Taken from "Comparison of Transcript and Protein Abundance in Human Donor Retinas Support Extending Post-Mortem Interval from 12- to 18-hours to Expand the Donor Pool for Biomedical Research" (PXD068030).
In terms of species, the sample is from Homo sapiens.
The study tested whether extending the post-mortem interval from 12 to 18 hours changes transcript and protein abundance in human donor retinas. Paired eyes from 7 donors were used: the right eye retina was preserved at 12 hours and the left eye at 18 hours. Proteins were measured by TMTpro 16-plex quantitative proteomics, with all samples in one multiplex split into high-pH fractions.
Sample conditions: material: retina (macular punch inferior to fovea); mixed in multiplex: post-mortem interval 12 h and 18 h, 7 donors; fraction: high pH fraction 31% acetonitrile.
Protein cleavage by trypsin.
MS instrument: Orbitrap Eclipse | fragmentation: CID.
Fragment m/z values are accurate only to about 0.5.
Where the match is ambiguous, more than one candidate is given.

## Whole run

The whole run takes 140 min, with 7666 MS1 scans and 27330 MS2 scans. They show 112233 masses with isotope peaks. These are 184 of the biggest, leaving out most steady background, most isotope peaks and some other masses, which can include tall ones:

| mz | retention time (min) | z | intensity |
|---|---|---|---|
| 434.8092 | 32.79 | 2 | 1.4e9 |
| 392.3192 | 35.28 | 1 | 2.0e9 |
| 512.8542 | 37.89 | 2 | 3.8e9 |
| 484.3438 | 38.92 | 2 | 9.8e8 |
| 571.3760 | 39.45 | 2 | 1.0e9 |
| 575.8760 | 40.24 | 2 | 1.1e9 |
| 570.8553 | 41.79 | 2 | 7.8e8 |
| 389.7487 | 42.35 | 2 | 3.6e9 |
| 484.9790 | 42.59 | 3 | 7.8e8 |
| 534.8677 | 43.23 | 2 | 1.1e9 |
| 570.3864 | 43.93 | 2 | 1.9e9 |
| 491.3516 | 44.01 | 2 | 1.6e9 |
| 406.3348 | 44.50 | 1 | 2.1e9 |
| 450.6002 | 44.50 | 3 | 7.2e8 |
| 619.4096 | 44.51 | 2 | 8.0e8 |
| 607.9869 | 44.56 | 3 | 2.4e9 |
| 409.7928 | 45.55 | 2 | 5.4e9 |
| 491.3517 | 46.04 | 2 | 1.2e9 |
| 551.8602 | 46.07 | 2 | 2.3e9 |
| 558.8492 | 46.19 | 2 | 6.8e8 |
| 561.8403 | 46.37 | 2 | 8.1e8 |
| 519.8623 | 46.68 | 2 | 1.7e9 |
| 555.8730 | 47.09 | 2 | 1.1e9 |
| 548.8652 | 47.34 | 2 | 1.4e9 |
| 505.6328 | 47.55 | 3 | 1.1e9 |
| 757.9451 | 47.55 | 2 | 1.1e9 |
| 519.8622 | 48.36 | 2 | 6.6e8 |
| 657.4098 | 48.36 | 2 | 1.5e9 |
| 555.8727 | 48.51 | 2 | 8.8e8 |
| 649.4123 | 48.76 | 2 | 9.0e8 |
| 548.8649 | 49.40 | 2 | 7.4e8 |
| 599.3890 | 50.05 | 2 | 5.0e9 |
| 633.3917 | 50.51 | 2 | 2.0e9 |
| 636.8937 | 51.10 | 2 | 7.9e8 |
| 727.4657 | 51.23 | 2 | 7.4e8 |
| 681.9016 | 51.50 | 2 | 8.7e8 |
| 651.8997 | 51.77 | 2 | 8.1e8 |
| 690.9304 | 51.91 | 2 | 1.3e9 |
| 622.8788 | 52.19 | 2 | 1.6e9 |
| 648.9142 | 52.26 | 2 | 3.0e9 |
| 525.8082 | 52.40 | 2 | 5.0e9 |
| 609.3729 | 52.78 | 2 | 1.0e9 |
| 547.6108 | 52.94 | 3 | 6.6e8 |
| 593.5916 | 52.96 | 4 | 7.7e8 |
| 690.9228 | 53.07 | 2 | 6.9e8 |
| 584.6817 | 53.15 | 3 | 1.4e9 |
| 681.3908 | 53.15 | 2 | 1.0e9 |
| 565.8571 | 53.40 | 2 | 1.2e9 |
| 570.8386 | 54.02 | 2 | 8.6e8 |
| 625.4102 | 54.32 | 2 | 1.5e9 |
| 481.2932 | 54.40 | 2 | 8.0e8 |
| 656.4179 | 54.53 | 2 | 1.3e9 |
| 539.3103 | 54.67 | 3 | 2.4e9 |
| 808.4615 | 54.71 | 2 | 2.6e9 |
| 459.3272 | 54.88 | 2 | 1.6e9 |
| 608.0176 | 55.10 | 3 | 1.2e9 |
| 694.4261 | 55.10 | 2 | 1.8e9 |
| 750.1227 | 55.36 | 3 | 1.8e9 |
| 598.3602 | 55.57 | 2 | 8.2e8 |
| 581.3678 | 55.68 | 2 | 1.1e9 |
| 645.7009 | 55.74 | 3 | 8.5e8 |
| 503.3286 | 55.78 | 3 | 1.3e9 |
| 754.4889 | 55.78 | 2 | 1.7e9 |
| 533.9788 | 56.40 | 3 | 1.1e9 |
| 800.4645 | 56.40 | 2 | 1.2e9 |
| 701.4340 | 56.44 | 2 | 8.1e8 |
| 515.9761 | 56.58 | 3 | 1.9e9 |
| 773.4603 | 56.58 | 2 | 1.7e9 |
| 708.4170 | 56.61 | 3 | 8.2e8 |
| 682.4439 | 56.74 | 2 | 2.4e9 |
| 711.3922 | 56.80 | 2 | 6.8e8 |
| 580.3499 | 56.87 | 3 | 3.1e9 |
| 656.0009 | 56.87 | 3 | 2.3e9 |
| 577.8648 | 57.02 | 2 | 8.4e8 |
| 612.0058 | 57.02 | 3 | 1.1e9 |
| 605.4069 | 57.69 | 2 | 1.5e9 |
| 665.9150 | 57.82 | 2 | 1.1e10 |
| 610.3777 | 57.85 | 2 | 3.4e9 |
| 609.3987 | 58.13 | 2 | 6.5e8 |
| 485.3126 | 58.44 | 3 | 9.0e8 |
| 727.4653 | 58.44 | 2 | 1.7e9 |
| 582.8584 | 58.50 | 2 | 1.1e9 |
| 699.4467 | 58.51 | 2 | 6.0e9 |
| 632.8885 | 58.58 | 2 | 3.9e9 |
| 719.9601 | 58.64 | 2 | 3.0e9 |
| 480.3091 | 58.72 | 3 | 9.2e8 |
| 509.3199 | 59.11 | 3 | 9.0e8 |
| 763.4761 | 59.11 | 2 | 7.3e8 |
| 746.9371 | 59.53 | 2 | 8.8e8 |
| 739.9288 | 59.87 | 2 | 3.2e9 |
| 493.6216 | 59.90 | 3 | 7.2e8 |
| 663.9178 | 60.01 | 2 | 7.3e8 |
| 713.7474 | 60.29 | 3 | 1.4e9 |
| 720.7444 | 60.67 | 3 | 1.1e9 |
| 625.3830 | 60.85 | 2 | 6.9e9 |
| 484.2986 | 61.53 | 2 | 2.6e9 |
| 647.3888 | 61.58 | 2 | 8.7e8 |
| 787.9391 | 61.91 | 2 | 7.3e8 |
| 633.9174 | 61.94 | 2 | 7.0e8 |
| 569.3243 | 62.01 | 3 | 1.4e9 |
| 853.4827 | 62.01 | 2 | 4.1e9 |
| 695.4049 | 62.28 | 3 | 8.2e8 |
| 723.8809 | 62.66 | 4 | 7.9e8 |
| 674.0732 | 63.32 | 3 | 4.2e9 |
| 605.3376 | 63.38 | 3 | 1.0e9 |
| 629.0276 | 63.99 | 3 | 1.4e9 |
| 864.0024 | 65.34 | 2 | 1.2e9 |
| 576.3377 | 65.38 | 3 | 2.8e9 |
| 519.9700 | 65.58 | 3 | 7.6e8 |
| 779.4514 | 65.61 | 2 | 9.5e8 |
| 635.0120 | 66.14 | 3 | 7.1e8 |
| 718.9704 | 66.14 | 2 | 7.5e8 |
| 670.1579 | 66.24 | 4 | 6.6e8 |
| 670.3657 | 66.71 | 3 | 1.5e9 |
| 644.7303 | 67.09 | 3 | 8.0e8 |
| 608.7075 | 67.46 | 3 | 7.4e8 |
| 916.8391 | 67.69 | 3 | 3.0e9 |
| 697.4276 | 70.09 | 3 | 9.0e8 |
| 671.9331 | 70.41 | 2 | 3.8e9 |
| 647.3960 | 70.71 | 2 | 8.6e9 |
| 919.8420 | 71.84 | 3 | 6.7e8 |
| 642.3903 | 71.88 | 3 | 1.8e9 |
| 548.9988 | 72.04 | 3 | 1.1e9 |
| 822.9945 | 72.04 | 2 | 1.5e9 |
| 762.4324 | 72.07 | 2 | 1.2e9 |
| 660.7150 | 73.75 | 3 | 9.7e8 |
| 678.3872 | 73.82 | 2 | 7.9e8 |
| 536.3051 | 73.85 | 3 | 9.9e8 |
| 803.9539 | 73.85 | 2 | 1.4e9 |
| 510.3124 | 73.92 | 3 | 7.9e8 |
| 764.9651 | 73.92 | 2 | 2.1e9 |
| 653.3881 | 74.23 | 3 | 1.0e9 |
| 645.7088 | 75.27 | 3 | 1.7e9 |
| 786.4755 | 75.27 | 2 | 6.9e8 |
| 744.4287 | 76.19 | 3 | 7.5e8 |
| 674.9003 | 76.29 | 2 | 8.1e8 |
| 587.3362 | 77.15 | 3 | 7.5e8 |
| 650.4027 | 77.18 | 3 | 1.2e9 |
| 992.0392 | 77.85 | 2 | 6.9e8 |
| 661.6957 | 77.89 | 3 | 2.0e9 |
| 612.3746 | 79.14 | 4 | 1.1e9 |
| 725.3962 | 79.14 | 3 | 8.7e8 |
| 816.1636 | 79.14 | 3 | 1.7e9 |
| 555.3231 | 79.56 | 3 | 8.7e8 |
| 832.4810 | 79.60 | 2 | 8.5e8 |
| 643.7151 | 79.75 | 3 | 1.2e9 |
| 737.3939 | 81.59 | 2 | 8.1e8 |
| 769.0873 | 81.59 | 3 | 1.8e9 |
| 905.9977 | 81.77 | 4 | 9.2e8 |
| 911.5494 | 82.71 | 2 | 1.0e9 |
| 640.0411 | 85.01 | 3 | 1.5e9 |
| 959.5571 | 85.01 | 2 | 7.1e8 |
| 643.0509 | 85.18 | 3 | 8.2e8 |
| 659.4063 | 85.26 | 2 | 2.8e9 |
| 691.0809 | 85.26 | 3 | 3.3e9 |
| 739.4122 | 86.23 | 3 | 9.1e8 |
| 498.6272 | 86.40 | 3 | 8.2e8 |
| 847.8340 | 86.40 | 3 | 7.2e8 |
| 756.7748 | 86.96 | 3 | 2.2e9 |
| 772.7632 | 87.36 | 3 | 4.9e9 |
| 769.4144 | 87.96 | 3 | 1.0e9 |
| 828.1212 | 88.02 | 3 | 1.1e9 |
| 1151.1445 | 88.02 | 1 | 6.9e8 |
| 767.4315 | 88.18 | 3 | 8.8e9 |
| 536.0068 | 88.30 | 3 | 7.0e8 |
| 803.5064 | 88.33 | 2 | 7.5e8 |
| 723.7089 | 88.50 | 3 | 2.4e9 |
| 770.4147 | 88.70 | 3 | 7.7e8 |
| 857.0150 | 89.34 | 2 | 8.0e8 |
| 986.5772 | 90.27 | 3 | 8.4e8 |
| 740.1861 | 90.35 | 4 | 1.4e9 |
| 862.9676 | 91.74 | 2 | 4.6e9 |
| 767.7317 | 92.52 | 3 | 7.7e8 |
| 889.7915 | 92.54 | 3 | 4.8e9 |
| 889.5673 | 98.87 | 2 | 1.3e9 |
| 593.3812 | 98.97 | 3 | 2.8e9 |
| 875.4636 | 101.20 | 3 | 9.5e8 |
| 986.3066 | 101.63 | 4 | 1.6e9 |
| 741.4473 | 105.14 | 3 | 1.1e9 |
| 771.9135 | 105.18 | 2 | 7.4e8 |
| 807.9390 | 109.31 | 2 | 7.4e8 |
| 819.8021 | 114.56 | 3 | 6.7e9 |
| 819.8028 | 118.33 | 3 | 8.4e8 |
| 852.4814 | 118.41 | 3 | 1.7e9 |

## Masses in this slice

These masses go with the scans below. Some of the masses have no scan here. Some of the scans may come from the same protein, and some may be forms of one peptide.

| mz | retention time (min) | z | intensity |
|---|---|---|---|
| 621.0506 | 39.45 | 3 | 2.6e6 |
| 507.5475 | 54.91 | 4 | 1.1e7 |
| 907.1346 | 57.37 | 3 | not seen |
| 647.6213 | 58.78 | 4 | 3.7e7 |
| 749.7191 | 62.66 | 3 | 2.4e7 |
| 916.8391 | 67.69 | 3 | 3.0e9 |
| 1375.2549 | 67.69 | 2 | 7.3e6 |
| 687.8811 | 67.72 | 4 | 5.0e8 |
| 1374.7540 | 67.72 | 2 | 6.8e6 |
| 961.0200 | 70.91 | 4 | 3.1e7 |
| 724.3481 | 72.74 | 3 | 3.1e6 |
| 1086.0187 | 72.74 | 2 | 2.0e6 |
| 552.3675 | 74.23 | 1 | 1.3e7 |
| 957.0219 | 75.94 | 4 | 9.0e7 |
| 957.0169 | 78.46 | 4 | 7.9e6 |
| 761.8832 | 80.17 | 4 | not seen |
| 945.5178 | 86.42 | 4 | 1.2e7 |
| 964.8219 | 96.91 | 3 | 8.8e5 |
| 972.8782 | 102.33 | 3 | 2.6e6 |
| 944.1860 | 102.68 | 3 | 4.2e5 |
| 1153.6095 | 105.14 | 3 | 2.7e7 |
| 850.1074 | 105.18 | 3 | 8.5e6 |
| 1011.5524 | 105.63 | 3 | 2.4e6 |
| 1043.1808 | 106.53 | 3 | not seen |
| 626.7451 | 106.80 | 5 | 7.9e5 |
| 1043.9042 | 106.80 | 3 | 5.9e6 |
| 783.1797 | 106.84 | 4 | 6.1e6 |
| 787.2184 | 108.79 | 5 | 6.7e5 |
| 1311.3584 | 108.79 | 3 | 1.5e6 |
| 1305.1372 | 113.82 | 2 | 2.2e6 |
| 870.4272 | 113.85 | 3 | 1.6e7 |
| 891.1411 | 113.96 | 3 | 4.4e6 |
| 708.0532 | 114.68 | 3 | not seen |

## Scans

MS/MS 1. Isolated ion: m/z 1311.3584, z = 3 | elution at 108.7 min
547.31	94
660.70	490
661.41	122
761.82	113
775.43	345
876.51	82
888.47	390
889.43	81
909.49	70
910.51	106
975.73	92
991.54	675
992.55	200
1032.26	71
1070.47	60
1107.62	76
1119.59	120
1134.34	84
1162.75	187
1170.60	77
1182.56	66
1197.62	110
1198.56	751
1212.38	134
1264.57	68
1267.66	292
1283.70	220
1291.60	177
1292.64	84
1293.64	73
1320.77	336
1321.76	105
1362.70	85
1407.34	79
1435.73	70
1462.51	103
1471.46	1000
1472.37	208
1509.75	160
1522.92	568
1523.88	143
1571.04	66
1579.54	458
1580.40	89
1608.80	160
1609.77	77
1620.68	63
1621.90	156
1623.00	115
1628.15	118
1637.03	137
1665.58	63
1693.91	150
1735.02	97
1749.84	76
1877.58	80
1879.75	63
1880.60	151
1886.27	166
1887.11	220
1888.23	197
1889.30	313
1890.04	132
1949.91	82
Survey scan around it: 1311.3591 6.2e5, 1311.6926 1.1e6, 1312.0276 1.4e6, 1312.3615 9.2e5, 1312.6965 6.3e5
Marked peaks: 547.31 (b2), 775.43 (b4), 876.51 (b5), 888.47 (y7), 889.43 (y7 iso1), 975.73 (y14 2+), 991.54 (b6), 992.55 (b6 iso1), 1032.26 (y15 2+), 1119.59 (b8), 1134.34 (y17 2+), 1162.75 (y18 2+), 1212.38 (y19 2+), 1291.60 (b10), 1292.64 (b10 iso1), 1320.77 (y8), 1321.76 (y8 iso1), 1362.70 (b11), 1407.34 (y23 2+), 1435.73 (y9), 1462.51 (y25-H2O 2+), 1471.46 (y25 2+), 1509.75 (b12), 1522.92 (y10 or b24 2+), 1579.54 (y27 2+), 1608.80 (b13), 1609.77 (b13 iso1), 1621.90 (y11), 1623.00 (y11 iso1), 1637.03 (y28 2+), 1735.02 (y12), 1749.84 (y30 2+), 1879.75 (b30 2+)
ID: [TMTpro]-EIIDTN[Deamidated]GAGDAFVGGFLSQLVSDK[TMTpro]PLTEC[Carbamidomethyl]IR
Reliability: high, 98%

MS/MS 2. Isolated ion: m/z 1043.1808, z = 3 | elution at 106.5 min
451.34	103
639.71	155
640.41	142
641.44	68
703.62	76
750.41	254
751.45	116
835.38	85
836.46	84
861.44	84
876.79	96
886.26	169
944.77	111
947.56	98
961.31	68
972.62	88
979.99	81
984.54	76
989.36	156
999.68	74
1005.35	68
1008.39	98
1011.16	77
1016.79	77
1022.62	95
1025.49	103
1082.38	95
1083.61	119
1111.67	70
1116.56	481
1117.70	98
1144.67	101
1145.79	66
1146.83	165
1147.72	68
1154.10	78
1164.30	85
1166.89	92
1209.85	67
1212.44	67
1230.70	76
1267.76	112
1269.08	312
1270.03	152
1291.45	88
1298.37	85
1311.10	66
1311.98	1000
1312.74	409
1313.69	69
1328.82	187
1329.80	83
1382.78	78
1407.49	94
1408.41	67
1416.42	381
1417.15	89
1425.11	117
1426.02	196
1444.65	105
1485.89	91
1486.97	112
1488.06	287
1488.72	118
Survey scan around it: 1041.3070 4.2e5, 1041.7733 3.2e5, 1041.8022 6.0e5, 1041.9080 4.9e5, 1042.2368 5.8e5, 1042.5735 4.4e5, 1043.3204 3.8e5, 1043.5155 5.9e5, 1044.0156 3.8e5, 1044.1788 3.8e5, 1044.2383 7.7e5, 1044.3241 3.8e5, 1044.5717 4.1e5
Marked peaks: no ion series assigned
ID: not identified

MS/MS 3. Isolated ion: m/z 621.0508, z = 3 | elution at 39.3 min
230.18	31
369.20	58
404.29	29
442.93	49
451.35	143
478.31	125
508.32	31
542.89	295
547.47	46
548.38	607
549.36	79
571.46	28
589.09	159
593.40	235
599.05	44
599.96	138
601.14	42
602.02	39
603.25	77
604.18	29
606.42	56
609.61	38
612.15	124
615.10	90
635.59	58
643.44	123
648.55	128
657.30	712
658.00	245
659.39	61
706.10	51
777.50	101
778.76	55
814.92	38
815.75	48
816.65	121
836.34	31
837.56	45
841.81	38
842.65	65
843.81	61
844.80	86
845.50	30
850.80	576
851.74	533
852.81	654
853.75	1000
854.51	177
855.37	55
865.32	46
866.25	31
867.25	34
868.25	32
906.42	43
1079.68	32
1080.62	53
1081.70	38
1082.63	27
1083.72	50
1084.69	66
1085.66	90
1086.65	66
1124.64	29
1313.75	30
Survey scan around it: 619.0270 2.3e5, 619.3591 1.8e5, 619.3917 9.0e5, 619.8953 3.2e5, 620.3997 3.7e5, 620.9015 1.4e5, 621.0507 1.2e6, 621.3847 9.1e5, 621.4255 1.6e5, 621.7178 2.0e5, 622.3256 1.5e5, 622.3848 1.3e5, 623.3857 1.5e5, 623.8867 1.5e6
Marked peaks: 442.93 (b2 2+), 451.35 (y1), 478.31 (b3 2+), 542.89 (b4 2+), 548.38 (y2), 549.36 (y2 iso1), 593.40 (b5 2+), 615.10 (prec-H2O 3+), 648.55 (b6-H2O 2+), 657.30 (b6 2+), 659.39 (y3-NH3), 706.10 (b7 2+), 777.50 (y4), 906.42 (y5), 1084.69 (b4), 1124.64 (y7), 1313.75 (b6)
ID: [TMTpro]-K[TMTpro]FAETQPK[TMTpro]
Reliability: high, 99%

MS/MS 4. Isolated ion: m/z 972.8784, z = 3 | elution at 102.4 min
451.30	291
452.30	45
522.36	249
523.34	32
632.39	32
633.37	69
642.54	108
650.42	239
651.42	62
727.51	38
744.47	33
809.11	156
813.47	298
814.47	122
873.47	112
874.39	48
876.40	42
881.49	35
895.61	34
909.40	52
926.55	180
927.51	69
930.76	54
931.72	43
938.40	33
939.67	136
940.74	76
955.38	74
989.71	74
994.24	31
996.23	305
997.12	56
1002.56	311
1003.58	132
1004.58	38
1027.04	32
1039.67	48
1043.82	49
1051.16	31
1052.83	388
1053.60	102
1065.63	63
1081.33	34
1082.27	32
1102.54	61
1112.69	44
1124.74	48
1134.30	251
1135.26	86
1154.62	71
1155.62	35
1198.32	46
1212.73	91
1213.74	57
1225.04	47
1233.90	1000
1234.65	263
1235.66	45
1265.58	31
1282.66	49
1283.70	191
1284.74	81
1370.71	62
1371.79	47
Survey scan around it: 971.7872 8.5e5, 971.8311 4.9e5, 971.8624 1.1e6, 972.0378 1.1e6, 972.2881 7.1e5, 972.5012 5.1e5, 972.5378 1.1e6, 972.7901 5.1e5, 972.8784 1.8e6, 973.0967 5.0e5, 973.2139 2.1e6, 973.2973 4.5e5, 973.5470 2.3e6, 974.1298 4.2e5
Marked peaks: 451.30 (y1), 452.30 (y1 iso1), 522.36 (y2), 523.34 (y2 iso1), 632.39 (y3-H2O), 650.42 (y3), 651.42 (y3 iso1), 744.47 (b4), 809.11 (b12-H2O 2+ or y11-NH3 2+), 813.47 (y4), 814.47 (y4 iso1), 873.47 (b5), 874.39 (b5 iso1), 926.55 (y5), 927.51 (y5 iso1), 939.67 (b14 2+), 996.23 (b15 2+), 1002.56 (b6), 1003.58 (b6 iso1), 1039.67 (y6), 1052.83 (b16 2+), 1134.30 (b17 2+), 1154.62 (y7), 1155.62 (y7 iso1), 1198.32 (b18 2+), 1212.73 (b8), 1213.74 (b8 iso1), 1233.90 (b19 2+), 1282.66 (y8), 1283.70 (b9), 1284.74 (b9 iso1), 1370.71 (b10), 1371.79 (b10 iso1)
ID: [TMTpro]-LVNLEEPLASTYQDILYQAK[TMTpro]
Reliability: high, 99%

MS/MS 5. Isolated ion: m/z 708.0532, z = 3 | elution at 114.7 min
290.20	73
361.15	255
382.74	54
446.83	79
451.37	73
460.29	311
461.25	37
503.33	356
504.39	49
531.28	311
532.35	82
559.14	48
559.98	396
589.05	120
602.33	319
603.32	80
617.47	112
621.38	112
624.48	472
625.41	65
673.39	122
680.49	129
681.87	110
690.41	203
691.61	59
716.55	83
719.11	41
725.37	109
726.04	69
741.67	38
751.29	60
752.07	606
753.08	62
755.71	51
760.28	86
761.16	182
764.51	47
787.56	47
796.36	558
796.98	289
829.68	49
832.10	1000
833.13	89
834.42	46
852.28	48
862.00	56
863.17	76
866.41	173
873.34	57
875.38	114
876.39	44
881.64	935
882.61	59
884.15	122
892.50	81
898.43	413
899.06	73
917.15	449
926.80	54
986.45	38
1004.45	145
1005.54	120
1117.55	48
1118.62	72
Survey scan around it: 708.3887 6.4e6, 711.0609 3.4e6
Marked peaks: 290.20 (y2), 361.15 (y3), 460.29 (y4), 461.25 (y4 iso1), 531.28 (y5), 532.35 (y5 iso1), 602.33 (y6), 603.32 (y6 iso1), 617.47 (b4), 624.48 (b9 2+), 673.39 (y7), 681.87 (b10 2+), 716.55 (b11-H2O 2+), 725.37 (b11 2+), 752.07 (b12-H2O 2+), 760.28 (y8), 761.16 (b12 2+), 764.51 (b5), 787.56 (b13-H2O 2+), 796.36 (b13 2+), 832.10 (b14 2+), 875.38 (y9), 876.39 (y9 iso1), 881.64 (b15 2+), 892.50 (b6), 917.15 (b16 2+), 986.45 (y10-H2O), 1004.45 (y10), 1117.55 (y11), 1118.62 (b8)
ID: [TMTpro]-AGALFQLLEDSAAAVADR
Reliability: high, 99%

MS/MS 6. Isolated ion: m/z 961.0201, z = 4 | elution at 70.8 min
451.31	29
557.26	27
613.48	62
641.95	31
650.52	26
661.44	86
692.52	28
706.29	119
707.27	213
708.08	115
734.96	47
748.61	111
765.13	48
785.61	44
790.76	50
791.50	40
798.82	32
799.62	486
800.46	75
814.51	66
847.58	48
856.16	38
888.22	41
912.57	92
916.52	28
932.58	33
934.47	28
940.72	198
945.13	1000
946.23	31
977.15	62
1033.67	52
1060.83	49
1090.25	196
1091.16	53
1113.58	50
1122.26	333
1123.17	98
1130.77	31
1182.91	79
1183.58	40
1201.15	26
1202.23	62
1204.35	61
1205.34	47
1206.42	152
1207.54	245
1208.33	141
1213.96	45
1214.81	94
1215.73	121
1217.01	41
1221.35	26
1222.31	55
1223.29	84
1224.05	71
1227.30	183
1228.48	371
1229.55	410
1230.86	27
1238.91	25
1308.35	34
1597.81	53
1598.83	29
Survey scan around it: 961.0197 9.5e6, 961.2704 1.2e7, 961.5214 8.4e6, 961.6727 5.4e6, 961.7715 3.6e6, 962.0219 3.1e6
Marked peaks: 451.31 (y1), 613.48 (b5 2+), 650.52 (y8 2+), 661.44 (y3), 706.29 (b7 2+), 707.27 (y9 2+), 734.96 (b8 2+), 748.61 (y16 3+), 765.13 (y10 2+), 799.62 (b9 2+), 814.51 (y11 2+), 888.22 (y12 2+), 912.57 (b11 2+), 940.72 (y6-NH3), 977.15 (b12 2+), 1033.67 (b13 2+), 1122.26 (y16 2+), 1206.42 (y18-H2O 2+ or y18-NH3 2+), 1308.35 (y20 2+), 1597.81 (b9), 1598.83 (b9 iso1)
ID: [TMTpro]-K[TMTpro]LNFNGEGEPEELM[Oxidation]VDNWRPAQPLK[TMTpro] picked at isotope +1
Reliability: high, 98%

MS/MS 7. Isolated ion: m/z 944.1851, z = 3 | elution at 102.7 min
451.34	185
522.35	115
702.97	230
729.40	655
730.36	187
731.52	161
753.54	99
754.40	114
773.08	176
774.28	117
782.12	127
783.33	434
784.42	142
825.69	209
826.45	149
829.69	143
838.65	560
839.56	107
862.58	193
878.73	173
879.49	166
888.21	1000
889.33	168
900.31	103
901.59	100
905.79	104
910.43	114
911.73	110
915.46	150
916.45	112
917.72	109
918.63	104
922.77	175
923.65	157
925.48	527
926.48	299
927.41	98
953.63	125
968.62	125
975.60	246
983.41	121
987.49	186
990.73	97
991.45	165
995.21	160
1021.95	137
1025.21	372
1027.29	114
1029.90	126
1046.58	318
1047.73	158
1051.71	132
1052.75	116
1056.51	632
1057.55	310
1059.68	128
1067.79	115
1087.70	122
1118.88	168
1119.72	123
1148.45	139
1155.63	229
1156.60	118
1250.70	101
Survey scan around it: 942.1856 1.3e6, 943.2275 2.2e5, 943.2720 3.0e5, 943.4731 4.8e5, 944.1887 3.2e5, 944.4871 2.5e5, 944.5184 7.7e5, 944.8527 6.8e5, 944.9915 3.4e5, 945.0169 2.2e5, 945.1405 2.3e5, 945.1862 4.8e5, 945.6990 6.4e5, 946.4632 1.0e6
Marked peaks: 729.40 (y6), 730.36 (y6 iso1), 753.54 (b11 2+), 773.08 (b12-H2O 2+), 782.12 (b12 2+), 838.65 (b13 2+), 862.58 (b5), 888.21 (b14 2+), 925.48 (y8), 926.48 (y8 iso1), 953.63 (b15 2+), 975.60 (b6), 1046.58 (b7), 1047.73 (b7 iso1), 1051.71 (b17 2+), 1056.51 (y9), 1057.55 (y9 iso1), 1155.63 (y10), 1156.60 (y10 iso1)
ID: [TMTpro]-LVTIMLANN[Deamidated]ETGIVMPVPEISQR
Reliability: low, 45%
Could also be: [TMTpro]-LVTIMLAN[Deamidated]NETGIVMPVPEISQR - low, 40%

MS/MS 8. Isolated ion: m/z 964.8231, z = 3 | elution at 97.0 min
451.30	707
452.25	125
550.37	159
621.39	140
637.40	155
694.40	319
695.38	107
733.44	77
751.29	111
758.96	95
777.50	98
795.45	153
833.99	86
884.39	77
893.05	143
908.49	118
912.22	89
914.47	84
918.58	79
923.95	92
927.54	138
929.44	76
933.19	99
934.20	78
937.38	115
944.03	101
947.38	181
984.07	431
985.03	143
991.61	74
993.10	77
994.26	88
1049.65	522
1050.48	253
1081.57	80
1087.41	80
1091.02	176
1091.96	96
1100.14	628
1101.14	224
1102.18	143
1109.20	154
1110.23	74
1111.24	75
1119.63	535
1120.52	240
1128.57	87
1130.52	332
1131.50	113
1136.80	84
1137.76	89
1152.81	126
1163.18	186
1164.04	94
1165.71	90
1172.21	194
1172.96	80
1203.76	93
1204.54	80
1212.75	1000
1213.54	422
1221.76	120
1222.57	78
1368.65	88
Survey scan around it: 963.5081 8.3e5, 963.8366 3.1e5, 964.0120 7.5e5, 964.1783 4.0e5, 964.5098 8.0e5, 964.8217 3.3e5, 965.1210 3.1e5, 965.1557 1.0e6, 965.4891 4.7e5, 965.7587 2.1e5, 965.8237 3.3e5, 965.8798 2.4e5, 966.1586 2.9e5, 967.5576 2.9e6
Marked peaks: 451.30 (y1), 452.25 (y1 iso1), 550.37 (y2), 637.40 (y3), 694.40 (y4), 695.38 (y4 iso1), 777.50 (y5-H2O), 795.45 (y5), 884.39 (b5), 893.05 (b13 2+), 908.49 (y6), 927.54 (b14-H2O 2+), 947.38 (y15 2+), 984.07 (b15-H2O 2+), 993.10 (b15 2+), 1049.65 (b16 2+), 1100.14 (b17 2+), 1119.63 (b18-H2O 2+), 1128.57 (b18 2+), 1163.18 (b19-H2O 2+), 1172.21 (b19 2+), 1212.75 (b20-H2O 2+ or y20 2+), 1221.76 (b20 2+)
ID: [TMTpro]-YLDGMDSDFTSM[Oxidation]TSLLTGSVK[TMTpro]
Reliability: low, 45%
Could also be: [TMTpro]-YLDGM[Oxidation]DSDFTSMTSLLTGSVK[TMTpro] - low, 40%

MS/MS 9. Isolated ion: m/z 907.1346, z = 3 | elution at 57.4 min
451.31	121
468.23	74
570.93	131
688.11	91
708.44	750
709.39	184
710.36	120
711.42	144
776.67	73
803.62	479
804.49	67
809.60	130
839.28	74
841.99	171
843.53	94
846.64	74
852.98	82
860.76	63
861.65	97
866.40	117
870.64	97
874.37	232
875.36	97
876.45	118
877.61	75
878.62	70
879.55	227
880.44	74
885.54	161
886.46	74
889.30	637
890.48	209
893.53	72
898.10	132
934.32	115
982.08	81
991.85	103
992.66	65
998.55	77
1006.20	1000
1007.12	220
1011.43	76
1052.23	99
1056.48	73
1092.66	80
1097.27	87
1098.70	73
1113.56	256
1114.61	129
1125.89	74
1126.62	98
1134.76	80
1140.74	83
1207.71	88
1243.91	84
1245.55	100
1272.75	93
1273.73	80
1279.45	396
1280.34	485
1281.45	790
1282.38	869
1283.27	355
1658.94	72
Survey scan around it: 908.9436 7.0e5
Marked peaks: 451.31 (y1), 468.23 (b1), 570.93 (y4 2+), 688.11 (y6 2+), 708.44 (y3), 709.39 (y3 iso1), 803.62 (y8 2+), 885.54 (b4), 886.46 (b4 iso1), 982.08 (y11 2+), 998.55 (b5), 1006.20 (b11 2+), 1113.56 (b6), 1114.61 (b6 iso1), 1134.76 (b13 2+), 1140.74 (y4)
ID: [TMTpro]-YC[Carbamidomethyl]QELDAC[Carbamidomethyl]SFK[TMTpro]PC[Carbamidomethyl]K[TMTpro] picked at isotope +1
Reliability: high, 99%

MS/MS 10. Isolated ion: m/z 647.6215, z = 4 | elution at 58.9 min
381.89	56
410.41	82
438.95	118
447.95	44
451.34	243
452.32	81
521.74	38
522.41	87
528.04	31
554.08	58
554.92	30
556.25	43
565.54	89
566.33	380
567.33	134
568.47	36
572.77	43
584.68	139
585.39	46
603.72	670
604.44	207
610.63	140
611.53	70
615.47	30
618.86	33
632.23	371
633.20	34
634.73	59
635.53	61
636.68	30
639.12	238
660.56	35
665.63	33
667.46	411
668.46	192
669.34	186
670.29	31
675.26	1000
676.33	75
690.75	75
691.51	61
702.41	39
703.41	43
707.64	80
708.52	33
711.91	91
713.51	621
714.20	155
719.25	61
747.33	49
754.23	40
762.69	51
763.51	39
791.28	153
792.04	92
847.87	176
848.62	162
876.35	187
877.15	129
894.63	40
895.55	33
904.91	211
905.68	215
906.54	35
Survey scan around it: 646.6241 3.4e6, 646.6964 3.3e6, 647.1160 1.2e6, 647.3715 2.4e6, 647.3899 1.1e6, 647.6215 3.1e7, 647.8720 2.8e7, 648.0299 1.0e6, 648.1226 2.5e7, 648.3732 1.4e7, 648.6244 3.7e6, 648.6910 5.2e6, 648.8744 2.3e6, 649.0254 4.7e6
Marked peaks: 451.34 (y1), 452.32 (y1 iso1), 565.54 (b13 3+), 566.33 (y2), 567.33 (y2 iso1), 584.68 (b14 3+), 603.72 (b15 3+), 610.63 (b8 2+), 667.46 (y3), 668.46 (y3 iso1), 713.51 (b18 3+), 791.28 (b12 2+), 847.87 (b13 2+), 876.35 (b14 2+), 904.91 (b15 2+)
ID: [TMTpro]-HRPQVAIIC[Carbamidomethyl]GSGLGGLTDK[TMTpro]
Reliability: high, 99%

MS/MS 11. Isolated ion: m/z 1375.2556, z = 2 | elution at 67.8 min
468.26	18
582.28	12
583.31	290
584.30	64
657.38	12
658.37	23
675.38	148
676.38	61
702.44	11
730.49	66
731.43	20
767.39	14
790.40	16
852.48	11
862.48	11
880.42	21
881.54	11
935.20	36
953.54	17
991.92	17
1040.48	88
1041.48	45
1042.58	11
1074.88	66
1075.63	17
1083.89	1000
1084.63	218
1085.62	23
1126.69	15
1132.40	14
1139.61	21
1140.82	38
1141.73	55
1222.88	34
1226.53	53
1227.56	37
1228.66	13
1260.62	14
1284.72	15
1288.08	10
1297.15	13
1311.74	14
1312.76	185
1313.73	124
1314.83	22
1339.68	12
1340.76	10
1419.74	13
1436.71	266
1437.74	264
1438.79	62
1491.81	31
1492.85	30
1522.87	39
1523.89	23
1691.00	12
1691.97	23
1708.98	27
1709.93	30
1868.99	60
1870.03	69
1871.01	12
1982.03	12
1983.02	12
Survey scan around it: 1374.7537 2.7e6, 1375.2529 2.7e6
Marked peaks: 468.26 (b1), 583.31 (b2), 584.30 (b2 iso1), 658.37 (y6-NH3), 675.38 (y6), 676.38 (y6 iso1), 767.39 (b4), 790.40 (y7), 862.48 (b5-H2O), 880.42 (b5), 881.54 (b5 iso1), 935.20 (y14 2+), 1040.48 (y9), 1041.48 (y9 iso1), 1083.89 (y17 2+), 1139.61 (y10), 1226.53 (y11), 1227.56 (y11 iso1), 1312.76 (b6), 1313.73 (b6 iso1), 1436.71 (y13), 1437.74 (y13 iso1), 1522.87 (b8), 1523.89 (b8 iso1), 1691.00 (b10-H2O), 1691.97 (b10-NH3), 1708.98 (b10), 1709.93 (b10 iso1), 1868.99 (y14), 1870.03 (y14 iso1)
ID: [TMTpro]-YDPSLK[TMTpro]PLSVSYDQATSLR picked at isotope +1
Reliability: high, 99%

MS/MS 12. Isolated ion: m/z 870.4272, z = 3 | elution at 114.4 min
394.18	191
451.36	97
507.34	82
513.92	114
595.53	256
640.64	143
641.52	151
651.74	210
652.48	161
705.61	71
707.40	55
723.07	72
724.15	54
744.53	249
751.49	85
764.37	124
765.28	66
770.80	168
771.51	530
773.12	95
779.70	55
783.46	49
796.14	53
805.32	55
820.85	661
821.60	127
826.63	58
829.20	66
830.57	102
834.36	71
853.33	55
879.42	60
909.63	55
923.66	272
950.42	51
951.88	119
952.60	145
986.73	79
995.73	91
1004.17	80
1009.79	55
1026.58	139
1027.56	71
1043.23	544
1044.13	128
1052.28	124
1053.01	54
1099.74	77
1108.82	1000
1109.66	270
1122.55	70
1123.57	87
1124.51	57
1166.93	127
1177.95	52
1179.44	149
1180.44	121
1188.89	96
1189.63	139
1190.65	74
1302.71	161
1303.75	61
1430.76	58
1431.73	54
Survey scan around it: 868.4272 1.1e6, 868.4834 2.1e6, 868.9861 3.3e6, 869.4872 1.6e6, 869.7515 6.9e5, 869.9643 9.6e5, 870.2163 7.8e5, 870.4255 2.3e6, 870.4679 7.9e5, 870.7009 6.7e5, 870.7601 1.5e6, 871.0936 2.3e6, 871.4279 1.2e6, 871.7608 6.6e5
Marked peaks: 394.18 (y3), 507.34 (y4), 513.92 (b6 2+), 595.53 (b7 2+), 707.40 (y6), 744.53 (b10 2+), 764.37 (y7), 765.28 (y7 iso1), 773.12 (b11 2+), 830.57 (b12 2+), 879.42 (b5), 923.66 (b13 2+), 950.42 (y8), 951.88 (b14 2+), 995.73 (b15 2+), 1026.58 (b6), 1027.56 (b6 iso1), 1043.23 (b16-H2O 2+), 1052.28 (b16 2+), 1099.74 (b17-H2O 2+), 1108.82 (b17 2+), 1122.55 (y10), 1179.44 (y11), 1180.44 (y11 iso1), 1188.89 (b18 2+), 1189.63 (b7), 1190.65 (b7 iso1), 1302.71 (b8), 1303.75 (b8 iso1), 1430.76 (b9), 1431.73 (b9 iso1)
ID: [TMTpro]-LGFQEFYIQGGDWGSLIC[Carbamidomethyl]TN
Reliability: fairly high, 90%

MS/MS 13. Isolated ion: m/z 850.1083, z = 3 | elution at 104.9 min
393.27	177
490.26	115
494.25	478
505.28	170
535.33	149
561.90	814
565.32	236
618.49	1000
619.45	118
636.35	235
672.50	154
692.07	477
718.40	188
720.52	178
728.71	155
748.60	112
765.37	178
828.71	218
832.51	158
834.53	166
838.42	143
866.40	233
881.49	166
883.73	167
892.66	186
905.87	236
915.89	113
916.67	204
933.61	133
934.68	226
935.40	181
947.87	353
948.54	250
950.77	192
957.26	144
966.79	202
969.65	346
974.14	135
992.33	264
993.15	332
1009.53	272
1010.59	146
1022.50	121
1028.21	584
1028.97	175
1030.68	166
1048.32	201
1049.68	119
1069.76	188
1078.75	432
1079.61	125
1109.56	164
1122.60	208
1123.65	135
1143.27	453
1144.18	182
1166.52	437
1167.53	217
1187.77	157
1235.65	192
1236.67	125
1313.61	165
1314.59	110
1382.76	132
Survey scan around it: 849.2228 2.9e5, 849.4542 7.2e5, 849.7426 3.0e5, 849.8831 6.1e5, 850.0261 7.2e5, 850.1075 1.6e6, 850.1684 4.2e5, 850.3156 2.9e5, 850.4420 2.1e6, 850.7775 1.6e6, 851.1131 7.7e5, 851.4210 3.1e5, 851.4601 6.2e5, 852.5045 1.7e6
Marked peaks: 393.27 (y3), 494.25 (y4), 535.33 (b2), 565.32 (y5), 618.49 (b8 2+), 636.35 (y6), 692.07 (b9 2+), 720.52 (b10 2+), 765.37 (y7), 866.40 (y8), 892.66 (b13 2+), 947.87 (b14-H2O 2+), 957.26 (b14 2+), 1009.53 (b6), 1010.59 (b6 iso1), 1028.21 (b16 2+), 1069.76 (b17-H2O 2+), 1078.75 (b17 2+), 1109.56 (y10), 1122.60 (b7), 1123.65 (b7 iso1), 1143.27 (b18-H2O 2+), 1166.52 (y11), 1167.53 (y11 iso1), 1187.77 (b19 2+), 1235.65 (b8), 1236.67 (b8 iso1), 1313.61 (y12), 1314.59 (y12 iso1), 1382.76 (b9)
ID: [TMTpro]-VMPYVDILFGNETEAATFAR
Reliability: high, 99%

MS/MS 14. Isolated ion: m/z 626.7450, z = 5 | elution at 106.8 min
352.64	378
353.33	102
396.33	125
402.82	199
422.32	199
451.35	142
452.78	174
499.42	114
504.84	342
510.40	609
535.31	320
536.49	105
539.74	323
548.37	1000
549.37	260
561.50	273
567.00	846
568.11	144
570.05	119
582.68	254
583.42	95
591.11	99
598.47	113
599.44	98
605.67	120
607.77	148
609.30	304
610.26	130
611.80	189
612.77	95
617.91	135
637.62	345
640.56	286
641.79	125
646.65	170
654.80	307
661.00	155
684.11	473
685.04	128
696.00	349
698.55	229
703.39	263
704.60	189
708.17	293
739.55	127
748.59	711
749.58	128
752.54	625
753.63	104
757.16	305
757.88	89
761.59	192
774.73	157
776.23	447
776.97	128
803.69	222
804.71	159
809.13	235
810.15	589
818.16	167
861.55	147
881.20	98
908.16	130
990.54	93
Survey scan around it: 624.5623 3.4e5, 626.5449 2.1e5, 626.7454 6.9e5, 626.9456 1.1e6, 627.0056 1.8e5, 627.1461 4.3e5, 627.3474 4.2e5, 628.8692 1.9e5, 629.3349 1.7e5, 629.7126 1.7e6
Marked peaks: 451.35 (y1), 510.40 (y6 2+), 535.31 (b2), 536.49 (b2 iso1), 548.37 (y2), 549.37 (y2 iso1), 567.00 (y7 2+), 640.56 (y8 2+), 684.11 (y9 2+), 696.00 (b11-H2O 2+), 703.39 (b4), 748.59 (y10 2+), 752.54 (b12-H2O 2+), 757.16 (y17 3+), 761.59 (b12 2+), 776.23 (y18 3+), 810.15 (y19 3+), 818.16 (b13 2+), 861.55 (b6 or y12 2+), 990.54 (b7-H2O or b16-H2O 2+)
ID: [TMTpro]-TEPATGFIDGDLIESFLDISRPK[TMTpro]
Reliability: high, 99%

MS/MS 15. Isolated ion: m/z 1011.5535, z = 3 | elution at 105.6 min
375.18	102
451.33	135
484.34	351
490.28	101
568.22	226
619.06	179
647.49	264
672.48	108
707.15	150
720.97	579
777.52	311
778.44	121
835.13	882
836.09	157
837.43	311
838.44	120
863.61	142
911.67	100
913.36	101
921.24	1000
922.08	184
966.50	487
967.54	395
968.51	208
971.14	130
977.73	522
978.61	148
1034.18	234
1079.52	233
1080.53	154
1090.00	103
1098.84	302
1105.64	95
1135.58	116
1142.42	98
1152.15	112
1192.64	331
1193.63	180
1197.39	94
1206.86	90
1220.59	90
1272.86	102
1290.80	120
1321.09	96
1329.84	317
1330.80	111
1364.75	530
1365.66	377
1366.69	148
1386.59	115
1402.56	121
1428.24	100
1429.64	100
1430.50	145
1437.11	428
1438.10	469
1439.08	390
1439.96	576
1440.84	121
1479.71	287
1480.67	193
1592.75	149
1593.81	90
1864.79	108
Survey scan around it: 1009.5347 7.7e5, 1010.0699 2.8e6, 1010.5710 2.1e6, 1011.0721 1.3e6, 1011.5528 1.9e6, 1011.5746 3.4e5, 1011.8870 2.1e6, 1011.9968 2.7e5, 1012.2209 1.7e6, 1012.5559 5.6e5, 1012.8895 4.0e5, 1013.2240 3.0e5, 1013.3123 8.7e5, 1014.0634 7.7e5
Marked peaks: 375.18 (y3), 484.34 (b3 2+), 490.28 (y4), 619.06 (b6 2+), 647.49 (b7 2+), 720.97 (b8 2+), 777.52 (b9 2+), 835.13 (b10 2+), 837.43 (y7), 838.44 (y7 iso1), 863.61 (b11 2+), 921.24 (b12 2+), 966.50 (y8), 977.73 (b13 2+), 1034.18 (b14 2+), 1079.52 (y9), 1080.53 (y9 iso1), 1098.84 (b15 2+), 1135.58 (b5), 1142.42 (b16 2+), 1192.64 (y10), 1193.63 (y10 iso1), 1206.86 (b17-H2O 2+), 1329.84 (b19 2+), 1364.75 (y12), 1365.66 (y12 iso1), 1386.59 (b20 2+), 1429.64 (b21 2+), 1479.71 (y13), 1480.67 (y13 iso1), 1592.75 (y14), 1593.81 (y14 iso1)
ID: [TMTpro]-K[TMTpro]TEPATGFIDGDLIESFLDISR
Reliability: high, 99%

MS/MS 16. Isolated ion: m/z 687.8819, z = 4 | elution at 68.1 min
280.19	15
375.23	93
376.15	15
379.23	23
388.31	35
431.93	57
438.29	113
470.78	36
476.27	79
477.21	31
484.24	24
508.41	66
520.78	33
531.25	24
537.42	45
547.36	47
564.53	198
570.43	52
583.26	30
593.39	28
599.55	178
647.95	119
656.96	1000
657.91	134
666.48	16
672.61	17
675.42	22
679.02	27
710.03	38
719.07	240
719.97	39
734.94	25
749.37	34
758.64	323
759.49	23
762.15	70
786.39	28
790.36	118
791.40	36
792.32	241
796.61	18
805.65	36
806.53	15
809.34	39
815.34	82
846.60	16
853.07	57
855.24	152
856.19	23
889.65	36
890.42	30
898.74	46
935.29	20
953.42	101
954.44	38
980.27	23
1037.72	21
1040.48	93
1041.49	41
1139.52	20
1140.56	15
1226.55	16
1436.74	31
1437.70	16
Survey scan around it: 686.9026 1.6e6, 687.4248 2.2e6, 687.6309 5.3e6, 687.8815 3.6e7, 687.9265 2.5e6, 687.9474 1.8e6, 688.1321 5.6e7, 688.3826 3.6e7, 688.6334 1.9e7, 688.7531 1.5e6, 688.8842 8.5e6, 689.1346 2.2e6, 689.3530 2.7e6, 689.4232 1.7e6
Marked peaks: 375.23 (y3), 376.15 (y3 iso1), 476.27 (y4), 520.78 (y9 2+), 547.36 (y5), 570.43 (y10 2+), 583.26 (b2), 647.95 (b6-H2O 2+), 656.96 (b6 2+), 675.42 (y6), 719.07 (y13 2+), 749.37 (b4-H2O), 758.64 (b15 3+), 790.36 (y7), 791.40 (y7 iso1), 805.65 (b9 2+), 855.24 (b10 2+), 889.65 (b11-H2O 2+), 898.74 (b11 2+), 953.42 (y8), 954.44 (y8 iso1), 980.27 (b12 2+), 1037.72 (b13 2+), 1040.48 (y9), 1041.49 (y9 iso1), 1139.52 (y10), 1140.56 (y10 iso1), 1226.55 (y11), 1436.74 (y13), 1437.70 (y13 iso1)
ID: [TMTpro]-YDPSLK[TMTpro]PLSVSYDQATSLR
Reliability: high, 99%

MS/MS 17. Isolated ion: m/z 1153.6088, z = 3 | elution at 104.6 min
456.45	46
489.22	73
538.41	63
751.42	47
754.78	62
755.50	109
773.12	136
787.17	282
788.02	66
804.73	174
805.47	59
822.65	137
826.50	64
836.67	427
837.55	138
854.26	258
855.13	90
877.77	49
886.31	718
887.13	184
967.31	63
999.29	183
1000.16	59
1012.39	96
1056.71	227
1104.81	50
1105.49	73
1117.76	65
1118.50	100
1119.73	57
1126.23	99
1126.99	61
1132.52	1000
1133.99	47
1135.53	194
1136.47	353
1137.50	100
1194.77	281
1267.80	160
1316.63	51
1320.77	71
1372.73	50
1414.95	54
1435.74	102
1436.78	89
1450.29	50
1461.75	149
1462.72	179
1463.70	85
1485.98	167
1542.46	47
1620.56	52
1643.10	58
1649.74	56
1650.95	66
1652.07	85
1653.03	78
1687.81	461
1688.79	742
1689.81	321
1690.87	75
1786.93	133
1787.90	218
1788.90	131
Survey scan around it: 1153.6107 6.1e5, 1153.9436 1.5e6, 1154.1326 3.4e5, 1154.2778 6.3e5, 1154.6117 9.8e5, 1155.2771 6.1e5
Marked peaks: no ion series assigned
ID: none found

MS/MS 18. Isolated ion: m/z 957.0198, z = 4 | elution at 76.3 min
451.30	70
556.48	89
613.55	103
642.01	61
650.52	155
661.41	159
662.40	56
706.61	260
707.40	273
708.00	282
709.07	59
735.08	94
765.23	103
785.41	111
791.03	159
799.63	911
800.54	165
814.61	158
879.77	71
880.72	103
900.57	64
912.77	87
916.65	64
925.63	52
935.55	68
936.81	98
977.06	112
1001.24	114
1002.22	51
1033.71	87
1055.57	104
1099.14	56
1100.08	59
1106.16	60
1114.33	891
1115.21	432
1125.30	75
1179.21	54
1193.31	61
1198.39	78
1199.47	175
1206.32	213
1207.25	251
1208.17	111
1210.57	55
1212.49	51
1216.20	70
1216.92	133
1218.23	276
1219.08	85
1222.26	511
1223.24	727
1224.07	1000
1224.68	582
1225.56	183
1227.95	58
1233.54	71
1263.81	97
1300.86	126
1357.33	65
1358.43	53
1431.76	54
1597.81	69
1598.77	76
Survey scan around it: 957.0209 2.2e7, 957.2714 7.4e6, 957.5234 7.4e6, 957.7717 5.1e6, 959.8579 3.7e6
Marked peaks: 451.30 (y1), 556.48 (b4 2+), 613.55 (b5 2+), 642.01 (b6 2+), 650.52 (y8 2+), 661.41 (y3), 662.40 (y3 iso1), 706.61 (b7 2+), 707.40 (y9 2+), 735.08 (b8 2+), 765.23 (y10 2+), 799.63 (b9 2+), 814.61 (y11 2+), 912.77 (b11 2+), 936.81 (y13 2+), 977.06 (b12 2+), 1001.24 (y14 2+), 1033.71 (b13 2+), 1055.57 (b22 3+), 1099.14 (b14 2+), 1114.33 (y16 2+), 1206.32 (b16 2+), 1207.25 (y18 2+), 1357.33 (y21 2+), 1597.81 (b9), 1598.77 (b9 iso1)
ID: [TMTpro]-K[TMTpro]LNFNGEGEPEELMVDNWRPAQPLK[TMTpro] picked at isotope +1
Reliability: medium, 70%
Could also be: [TMTpro]-K[TMTpro]LNFNGEGEPEELMVDN[Deamidated]WRPAQPLK[TMTpro] - very low, 20%

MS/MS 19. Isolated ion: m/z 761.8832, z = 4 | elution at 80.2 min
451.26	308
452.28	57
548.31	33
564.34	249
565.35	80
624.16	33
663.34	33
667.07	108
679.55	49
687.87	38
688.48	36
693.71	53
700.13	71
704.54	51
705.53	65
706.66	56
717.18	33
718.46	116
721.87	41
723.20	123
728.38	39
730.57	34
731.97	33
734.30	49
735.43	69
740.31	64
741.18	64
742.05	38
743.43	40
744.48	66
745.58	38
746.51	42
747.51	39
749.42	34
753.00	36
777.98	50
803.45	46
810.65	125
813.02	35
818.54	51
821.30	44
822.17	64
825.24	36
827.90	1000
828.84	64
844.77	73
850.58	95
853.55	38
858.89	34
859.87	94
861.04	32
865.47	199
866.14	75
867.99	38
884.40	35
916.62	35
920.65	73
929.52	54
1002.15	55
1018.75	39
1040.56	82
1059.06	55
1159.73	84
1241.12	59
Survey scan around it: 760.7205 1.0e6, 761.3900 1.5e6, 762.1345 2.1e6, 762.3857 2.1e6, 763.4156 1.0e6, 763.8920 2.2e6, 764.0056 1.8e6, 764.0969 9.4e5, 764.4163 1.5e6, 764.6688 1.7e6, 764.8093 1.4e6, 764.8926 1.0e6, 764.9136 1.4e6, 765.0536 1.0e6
Marked peaks: 451.26 (y1), 564.34 (y2), 565.35 (y2 iso1), 723.20 (y15-H2O 3+), 818.54 (b11 2+), 865.47 (y19 3+), 1059.06 (b15 2+), 1159.73 (b17 2+), 1241.12 (b18 2+)
ID: [TMTpro]-FTPPLEDSC[Carbamidomethyl]FHYGFNSNYLK[TMTpro]
Reliability: high, 99%

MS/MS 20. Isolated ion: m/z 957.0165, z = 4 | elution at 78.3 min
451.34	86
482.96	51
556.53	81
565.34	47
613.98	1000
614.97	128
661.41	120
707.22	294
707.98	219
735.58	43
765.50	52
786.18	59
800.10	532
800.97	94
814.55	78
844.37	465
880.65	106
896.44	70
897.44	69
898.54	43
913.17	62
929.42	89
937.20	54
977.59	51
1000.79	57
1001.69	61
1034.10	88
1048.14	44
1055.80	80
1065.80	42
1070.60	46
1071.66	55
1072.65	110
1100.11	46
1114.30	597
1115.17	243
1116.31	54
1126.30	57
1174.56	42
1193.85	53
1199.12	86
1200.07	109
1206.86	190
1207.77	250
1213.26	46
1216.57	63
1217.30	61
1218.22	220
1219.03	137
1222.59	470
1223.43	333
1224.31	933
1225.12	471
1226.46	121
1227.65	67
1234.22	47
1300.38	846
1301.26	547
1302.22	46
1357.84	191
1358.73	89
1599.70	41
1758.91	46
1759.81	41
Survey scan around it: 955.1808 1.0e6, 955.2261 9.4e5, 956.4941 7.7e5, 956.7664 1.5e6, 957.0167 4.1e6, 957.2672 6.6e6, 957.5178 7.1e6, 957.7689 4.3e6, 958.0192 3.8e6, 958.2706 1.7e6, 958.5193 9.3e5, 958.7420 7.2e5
Marked peaks: 451.34 (y1), 482.96 (b3 2+), 556.53 (b4 2+), 613.98 (b5 2+), 661.41 (y3), 707.22 (b7 2+ or y9 2+), 735.58 (b8 2+), 786.18 (y17 3+), 800.10 (b9 2+), 814.55 (y11 2+), 913.17 (b11 2+), 977.59 (b12 2+), 1034.10 (b13 2+), 1055.80 (b22 3+), 1065.80 (y15 2+), 1114.30 (y16 2+), 1206.86 (b16 2+), 1300.38 (y20 2+), 1357.84 (y21 2+), 1758.91 (y12), 1759.81 (y12 iso1)
ID: [TMTpro]-K[TMTpro]LNFN[Deamidated]GEGEPEELMVDNWRPAQPLK[TMTpro]
Reliability: fairly high, 95%

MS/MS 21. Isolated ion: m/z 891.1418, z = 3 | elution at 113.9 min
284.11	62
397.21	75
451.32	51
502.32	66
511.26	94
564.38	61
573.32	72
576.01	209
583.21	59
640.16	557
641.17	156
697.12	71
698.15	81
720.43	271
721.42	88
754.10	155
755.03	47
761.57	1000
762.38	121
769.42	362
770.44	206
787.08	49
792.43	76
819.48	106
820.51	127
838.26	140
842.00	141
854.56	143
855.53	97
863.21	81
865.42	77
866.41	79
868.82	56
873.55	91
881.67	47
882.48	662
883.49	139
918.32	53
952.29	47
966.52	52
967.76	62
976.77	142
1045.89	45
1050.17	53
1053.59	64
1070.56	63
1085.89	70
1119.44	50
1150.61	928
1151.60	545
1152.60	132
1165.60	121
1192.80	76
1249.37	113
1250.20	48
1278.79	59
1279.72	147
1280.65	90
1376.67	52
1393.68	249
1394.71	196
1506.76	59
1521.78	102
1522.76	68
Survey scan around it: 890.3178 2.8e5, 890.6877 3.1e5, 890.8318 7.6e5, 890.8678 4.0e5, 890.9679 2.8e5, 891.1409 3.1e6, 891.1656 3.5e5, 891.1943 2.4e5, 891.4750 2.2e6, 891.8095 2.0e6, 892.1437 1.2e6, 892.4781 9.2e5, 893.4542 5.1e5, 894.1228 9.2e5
Marked peaks: 502.32 (y4), 573.32 (y5), 576.01 (y10 2+), 640.16 (y11 2+), 720.43 (y6), 721.42 (y6 iso1), 754.10 (y13 2+), 761.57 (b10 2+), 769.42 (b4), 770.44 (b4 iso1), 819.48 (y7), 854.56 (a5), 882.48 (b5), 883.49 (b5 iso1), 952.29 (y16 2+), 966.52 (y8), 976.77 (b14 2+), 1050.17 (b15 2+), 1053.59 (y9), 1150.61 (y10), 1151.60 (y10 iso1), 1165.60 (b7), 1192.80 (b18 2+), 1249.37 (b19 2+), 1278.79 (b8), 1279.72 (y11), 1280.65 (y11 iso1), 1376.67 (y12-NH3), 1393.68 (y12), 1394.71 (y12 iso1), 1506.76 (y13), 1521.78 (b10), 1522.76 (b10 iso1)
ID: [TMTpro]-TEYAIPWLNEPSFVFADVIR
Reliability: high, 99%

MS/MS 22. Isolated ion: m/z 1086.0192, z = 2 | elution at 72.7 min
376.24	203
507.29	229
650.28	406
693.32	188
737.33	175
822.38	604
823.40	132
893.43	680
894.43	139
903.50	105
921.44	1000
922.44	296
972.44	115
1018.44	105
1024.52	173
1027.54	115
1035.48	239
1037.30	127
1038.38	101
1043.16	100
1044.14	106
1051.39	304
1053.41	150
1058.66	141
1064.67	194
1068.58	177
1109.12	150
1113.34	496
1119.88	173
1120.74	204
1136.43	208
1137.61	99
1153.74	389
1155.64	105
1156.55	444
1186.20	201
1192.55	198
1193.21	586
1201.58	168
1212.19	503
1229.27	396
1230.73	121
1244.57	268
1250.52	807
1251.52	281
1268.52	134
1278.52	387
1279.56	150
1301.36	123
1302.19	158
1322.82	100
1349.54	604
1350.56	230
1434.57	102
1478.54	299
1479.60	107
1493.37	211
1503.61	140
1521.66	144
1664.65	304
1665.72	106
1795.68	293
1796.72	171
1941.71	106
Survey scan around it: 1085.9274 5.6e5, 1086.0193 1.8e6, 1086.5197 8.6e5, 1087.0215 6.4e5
Marked peaks: 376.24 (b1), 507.29 (b2), 650.28 (y6), 693.32 (b3), 737.33 (y7), 822.38 (b4), 823.40 (b4 iso1), 893.43 (b5), 894.43 (b5 iso1), 921.44 (y9), 922.44 (y9 iso1), 1018.44 (y10-NH3), 1035.48 (y10), 1051.39 (a6), 1136.43 (b7), 1137.61 (b7 iso1), 1250.52 (b8), 1251.52 (b8 iso1), 1278.52 (y12), 1279.56 (y12 iso1), 1349.54 (y13), 1350.56 (y13 iso1), 1434.57 (b10), 1478.54 (y14), 1479.60 (y14 iso1), 1503.61 (b11-H2O), 1521.66 (b11), 1664.65 (y15), 1665.72 (y15 iso1), 1795.68 (y16), 1796.72 (y16 iso1)
ID: [TMTpro]-AMWEAWGNPSSPYSAGR
Reliability: high, 99%

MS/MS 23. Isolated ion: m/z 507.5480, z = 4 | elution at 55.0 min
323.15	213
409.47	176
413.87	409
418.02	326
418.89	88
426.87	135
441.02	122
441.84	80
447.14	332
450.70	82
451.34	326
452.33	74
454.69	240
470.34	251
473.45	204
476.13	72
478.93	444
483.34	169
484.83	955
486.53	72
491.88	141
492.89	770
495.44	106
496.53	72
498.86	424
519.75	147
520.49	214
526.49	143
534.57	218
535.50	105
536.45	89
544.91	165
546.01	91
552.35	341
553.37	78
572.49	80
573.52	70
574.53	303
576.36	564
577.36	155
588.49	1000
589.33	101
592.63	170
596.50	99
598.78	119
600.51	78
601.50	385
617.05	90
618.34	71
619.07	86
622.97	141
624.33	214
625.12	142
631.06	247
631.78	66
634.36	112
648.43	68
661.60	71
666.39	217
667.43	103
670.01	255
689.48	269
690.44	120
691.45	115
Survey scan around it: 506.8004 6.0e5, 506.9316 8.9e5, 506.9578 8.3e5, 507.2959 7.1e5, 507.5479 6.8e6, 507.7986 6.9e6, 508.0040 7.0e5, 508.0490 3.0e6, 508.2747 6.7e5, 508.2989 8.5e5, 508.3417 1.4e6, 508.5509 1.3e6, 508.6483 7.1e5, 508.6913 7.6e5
Marked peaks: 413.87 (b5 2+), 447.14 (y8 3+ or b2), 451.34 (y1), 452.33 (y1 iso1), 470.34 (b6 2+), 484.83 (y9 3+), 492.89 (b10 3+), 544.91 (y6 2+), 552.35 (y2), 553.37 (y2 iso1), 576.36 (b3), 577.36 (b3 iso1), 588.49 (b8 2+), 601.50 (y7 2+), 648.43 (y3-H2O), 666.39 (y3), 667.43 (y3 iso1), 670.01 (y8 2+), 689.48 (b4), 690.44 (b4 iso1)
ID: [TMTpro]-AAELHLVHWNTK[TMTpro]
Reliability: high, 99%

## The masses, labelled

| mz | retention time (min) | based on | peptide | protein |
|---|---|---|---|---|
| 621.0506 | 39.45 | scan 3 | [TMTpro]-K[TMTpro]FAETQPK[TMTpro] | EEF1G |
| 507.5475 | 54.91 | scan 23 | [TMTpro]-AAELHLVHWNTK[TMTpro] | CA2 |
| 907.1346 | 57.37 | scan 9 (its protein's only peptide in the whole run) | [TMTpro]-YC[Carbamidomethyl]QELDAC[Carbamidomethyl]SFK[TMTpro]PC[Carbamidomethyl]K[TMTpro] picked at isotope +1 | EYS (rests on one peptide) |
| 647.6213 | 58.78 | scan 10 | [TMTpro]-HRPQVAIIC[Carbamidomethyl]GSGLGGLTDK[TMTpro] | PNP |
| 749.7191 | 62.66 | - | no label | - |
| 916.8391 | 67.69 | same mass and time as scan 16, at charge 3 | [TMTpro]-YDPSLK[TMTpro]PLSVSYDQATSLR | CA2 |
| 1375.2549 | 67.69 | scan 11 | [TMTpro]-YDPSLK[TMTpro]PLSVSYDQATSLR picked at isotope +1 | CA2 |
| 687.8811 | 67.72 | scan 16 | [TMTpro]-YDPSLK[TMTpro]PLSVSYDQATSLR | CA2 |
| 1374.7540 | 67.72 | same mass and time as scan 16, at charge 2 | [TMTpro]-YDPSLK[TMTpro]PLSVSYDQATSLR | CA2 |
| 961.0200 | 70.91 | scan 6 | [TMTpro]-K[TMTpro]LNFNGEGEPEELM[Oxidation]VDNWRPAQPLK[TMTpro] picked at isotope +1 | CA2 |
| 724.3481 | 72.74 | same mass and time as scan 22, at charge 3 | [TMTpro]-AMWEAWGNPSSPYSAGR | SCLY |
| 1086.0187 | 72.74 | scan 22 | [TMTpro]-AMWEAWGNPSSPYSAGR | SCLY |
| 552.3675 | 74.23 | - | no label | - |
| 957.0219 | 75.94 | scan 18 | [TMTpro]-K[TMTpro]LNFNGEGEPEELMVDNWRPAQPLK[TMTpro] picked at isotope +1 (modification uncertain) | CA2 |
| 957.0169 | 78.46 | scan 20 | [TMTpro]-K[TMTpro]LNFN[Deamidated]GEGEPEELMVDNWRPAQPLK[TMTpro] | CA2 |
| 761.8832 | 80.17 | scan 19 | [TMTpro]-FTPPLEDSC[Carbamidomethyl]FHYGFNSNYLK[TMTpro] | EPHX1 |
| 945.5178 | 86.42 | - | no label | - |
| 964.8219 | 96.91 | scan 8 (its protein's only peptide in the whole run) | [TMTpro]-YLDGMDSDFTSM[Oxidation]TSLLTGSVK[TMTpro] (site uncertain) | BET1L (rests on one peptide) |
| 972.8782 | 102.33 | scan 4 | [TMTpro]-LVNLEEPLASTYQDILYQAK[TMTpro] | IQGAP1 |
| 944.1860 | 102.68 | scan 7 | [TMTpro]-LVTIMLANN[Deamidated]ETGIVMPVPEISQR (site uncertain) | SCLY |
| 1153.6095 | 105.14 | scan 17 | no label | - |
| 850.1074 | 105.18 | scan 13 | [TMTpro]-VMPYVDILFGNETEAATFAR | ADK |
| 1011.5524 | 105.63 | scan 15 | [TMTpro]-K[TMTpro]TEPATGFIDGDLIESFLDISR | DDB1 |
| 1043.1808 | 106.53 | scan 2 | no label | - |
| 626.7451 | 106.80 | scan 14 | [TMTpro]-TEPATGFIDGDLIESFLDISRPK[TMTpro] | DDB1 |
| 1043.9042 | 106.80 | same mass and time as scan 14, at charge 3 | [TMTpro]-TEPATGFIDGDLIESFLDISRPK[TMTpro] | DDB1 |
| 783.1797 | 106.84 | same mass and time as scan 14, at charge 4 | [TMTpro]-TEPATGFIDGDLIESFLDISRPK[TMTpro] | DDB1 |
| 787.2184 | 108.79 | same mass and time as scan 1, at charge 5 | [TMTpro]-EIIDTN[Deamidated]GAGDAFVGGFLSQLVSDK[TMTpro]PLTEC[Carbamidomethyl]IR | ADK |
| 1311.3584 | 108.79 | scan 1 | [TMTpro]-EIIDTN[Deamidated]GAGDAFVGGFLSQLVSDK[TMTpro]PLTEC[Carbamidomethyl]IR | ADK |
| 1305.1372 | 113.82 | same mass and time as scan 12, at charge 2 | [TMTpro]-LGFQEFYIQGGDWGSLIC[Carbamidomethyl]TN | EPHX1 |
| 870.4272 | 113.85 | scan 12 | [TMTpro]-LGFQEFYIQGGDWGSLIC[Carbamidomethyl]TN | EPHX1 |
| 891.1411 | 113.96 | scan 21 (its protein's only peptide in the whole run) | [TMTpro]-TEYAIPWLNEPSFVFADVIR | SEMA4D (rests on one peptide) |
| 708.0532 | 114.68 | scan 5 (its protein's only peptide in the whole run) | [TMTpro]-AGALFQLLEDSAAAVADR | TPGS1 (rests on one peptide) |

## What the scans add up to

- Scans 1 and 13: 2 peptides of Adenosine kinase (ADK, P55263). These scans cover residues 230-249 and 308-338 of its 362 residues.
- Scans 6, 11, 16, 18, 20 and 23: 3 peptides of Carbonic anhydrase 2 (CA2, P00918). These scans cover residues 40-58, 115-126 and 227-251 of its 260 residues.
- Scans 7 and 22: 2 peptides of Selenocysteine lyase (SCLY, Q96I15). These scans cover residues 53-69 and 190-212 of its 445 residues.
- Scans 12 and 19: 2 peptides of Epoxide hydrolase 1 (EPHX1, P07099). These scans cover residues 72-91 and 215-234 of its 455 residues.
- Scans 14 and 15: 2 peptides of DNA damage-binding protein 1 (DDB1, Q16531). These scans cover residues 1081-1104 of its 1140 residues.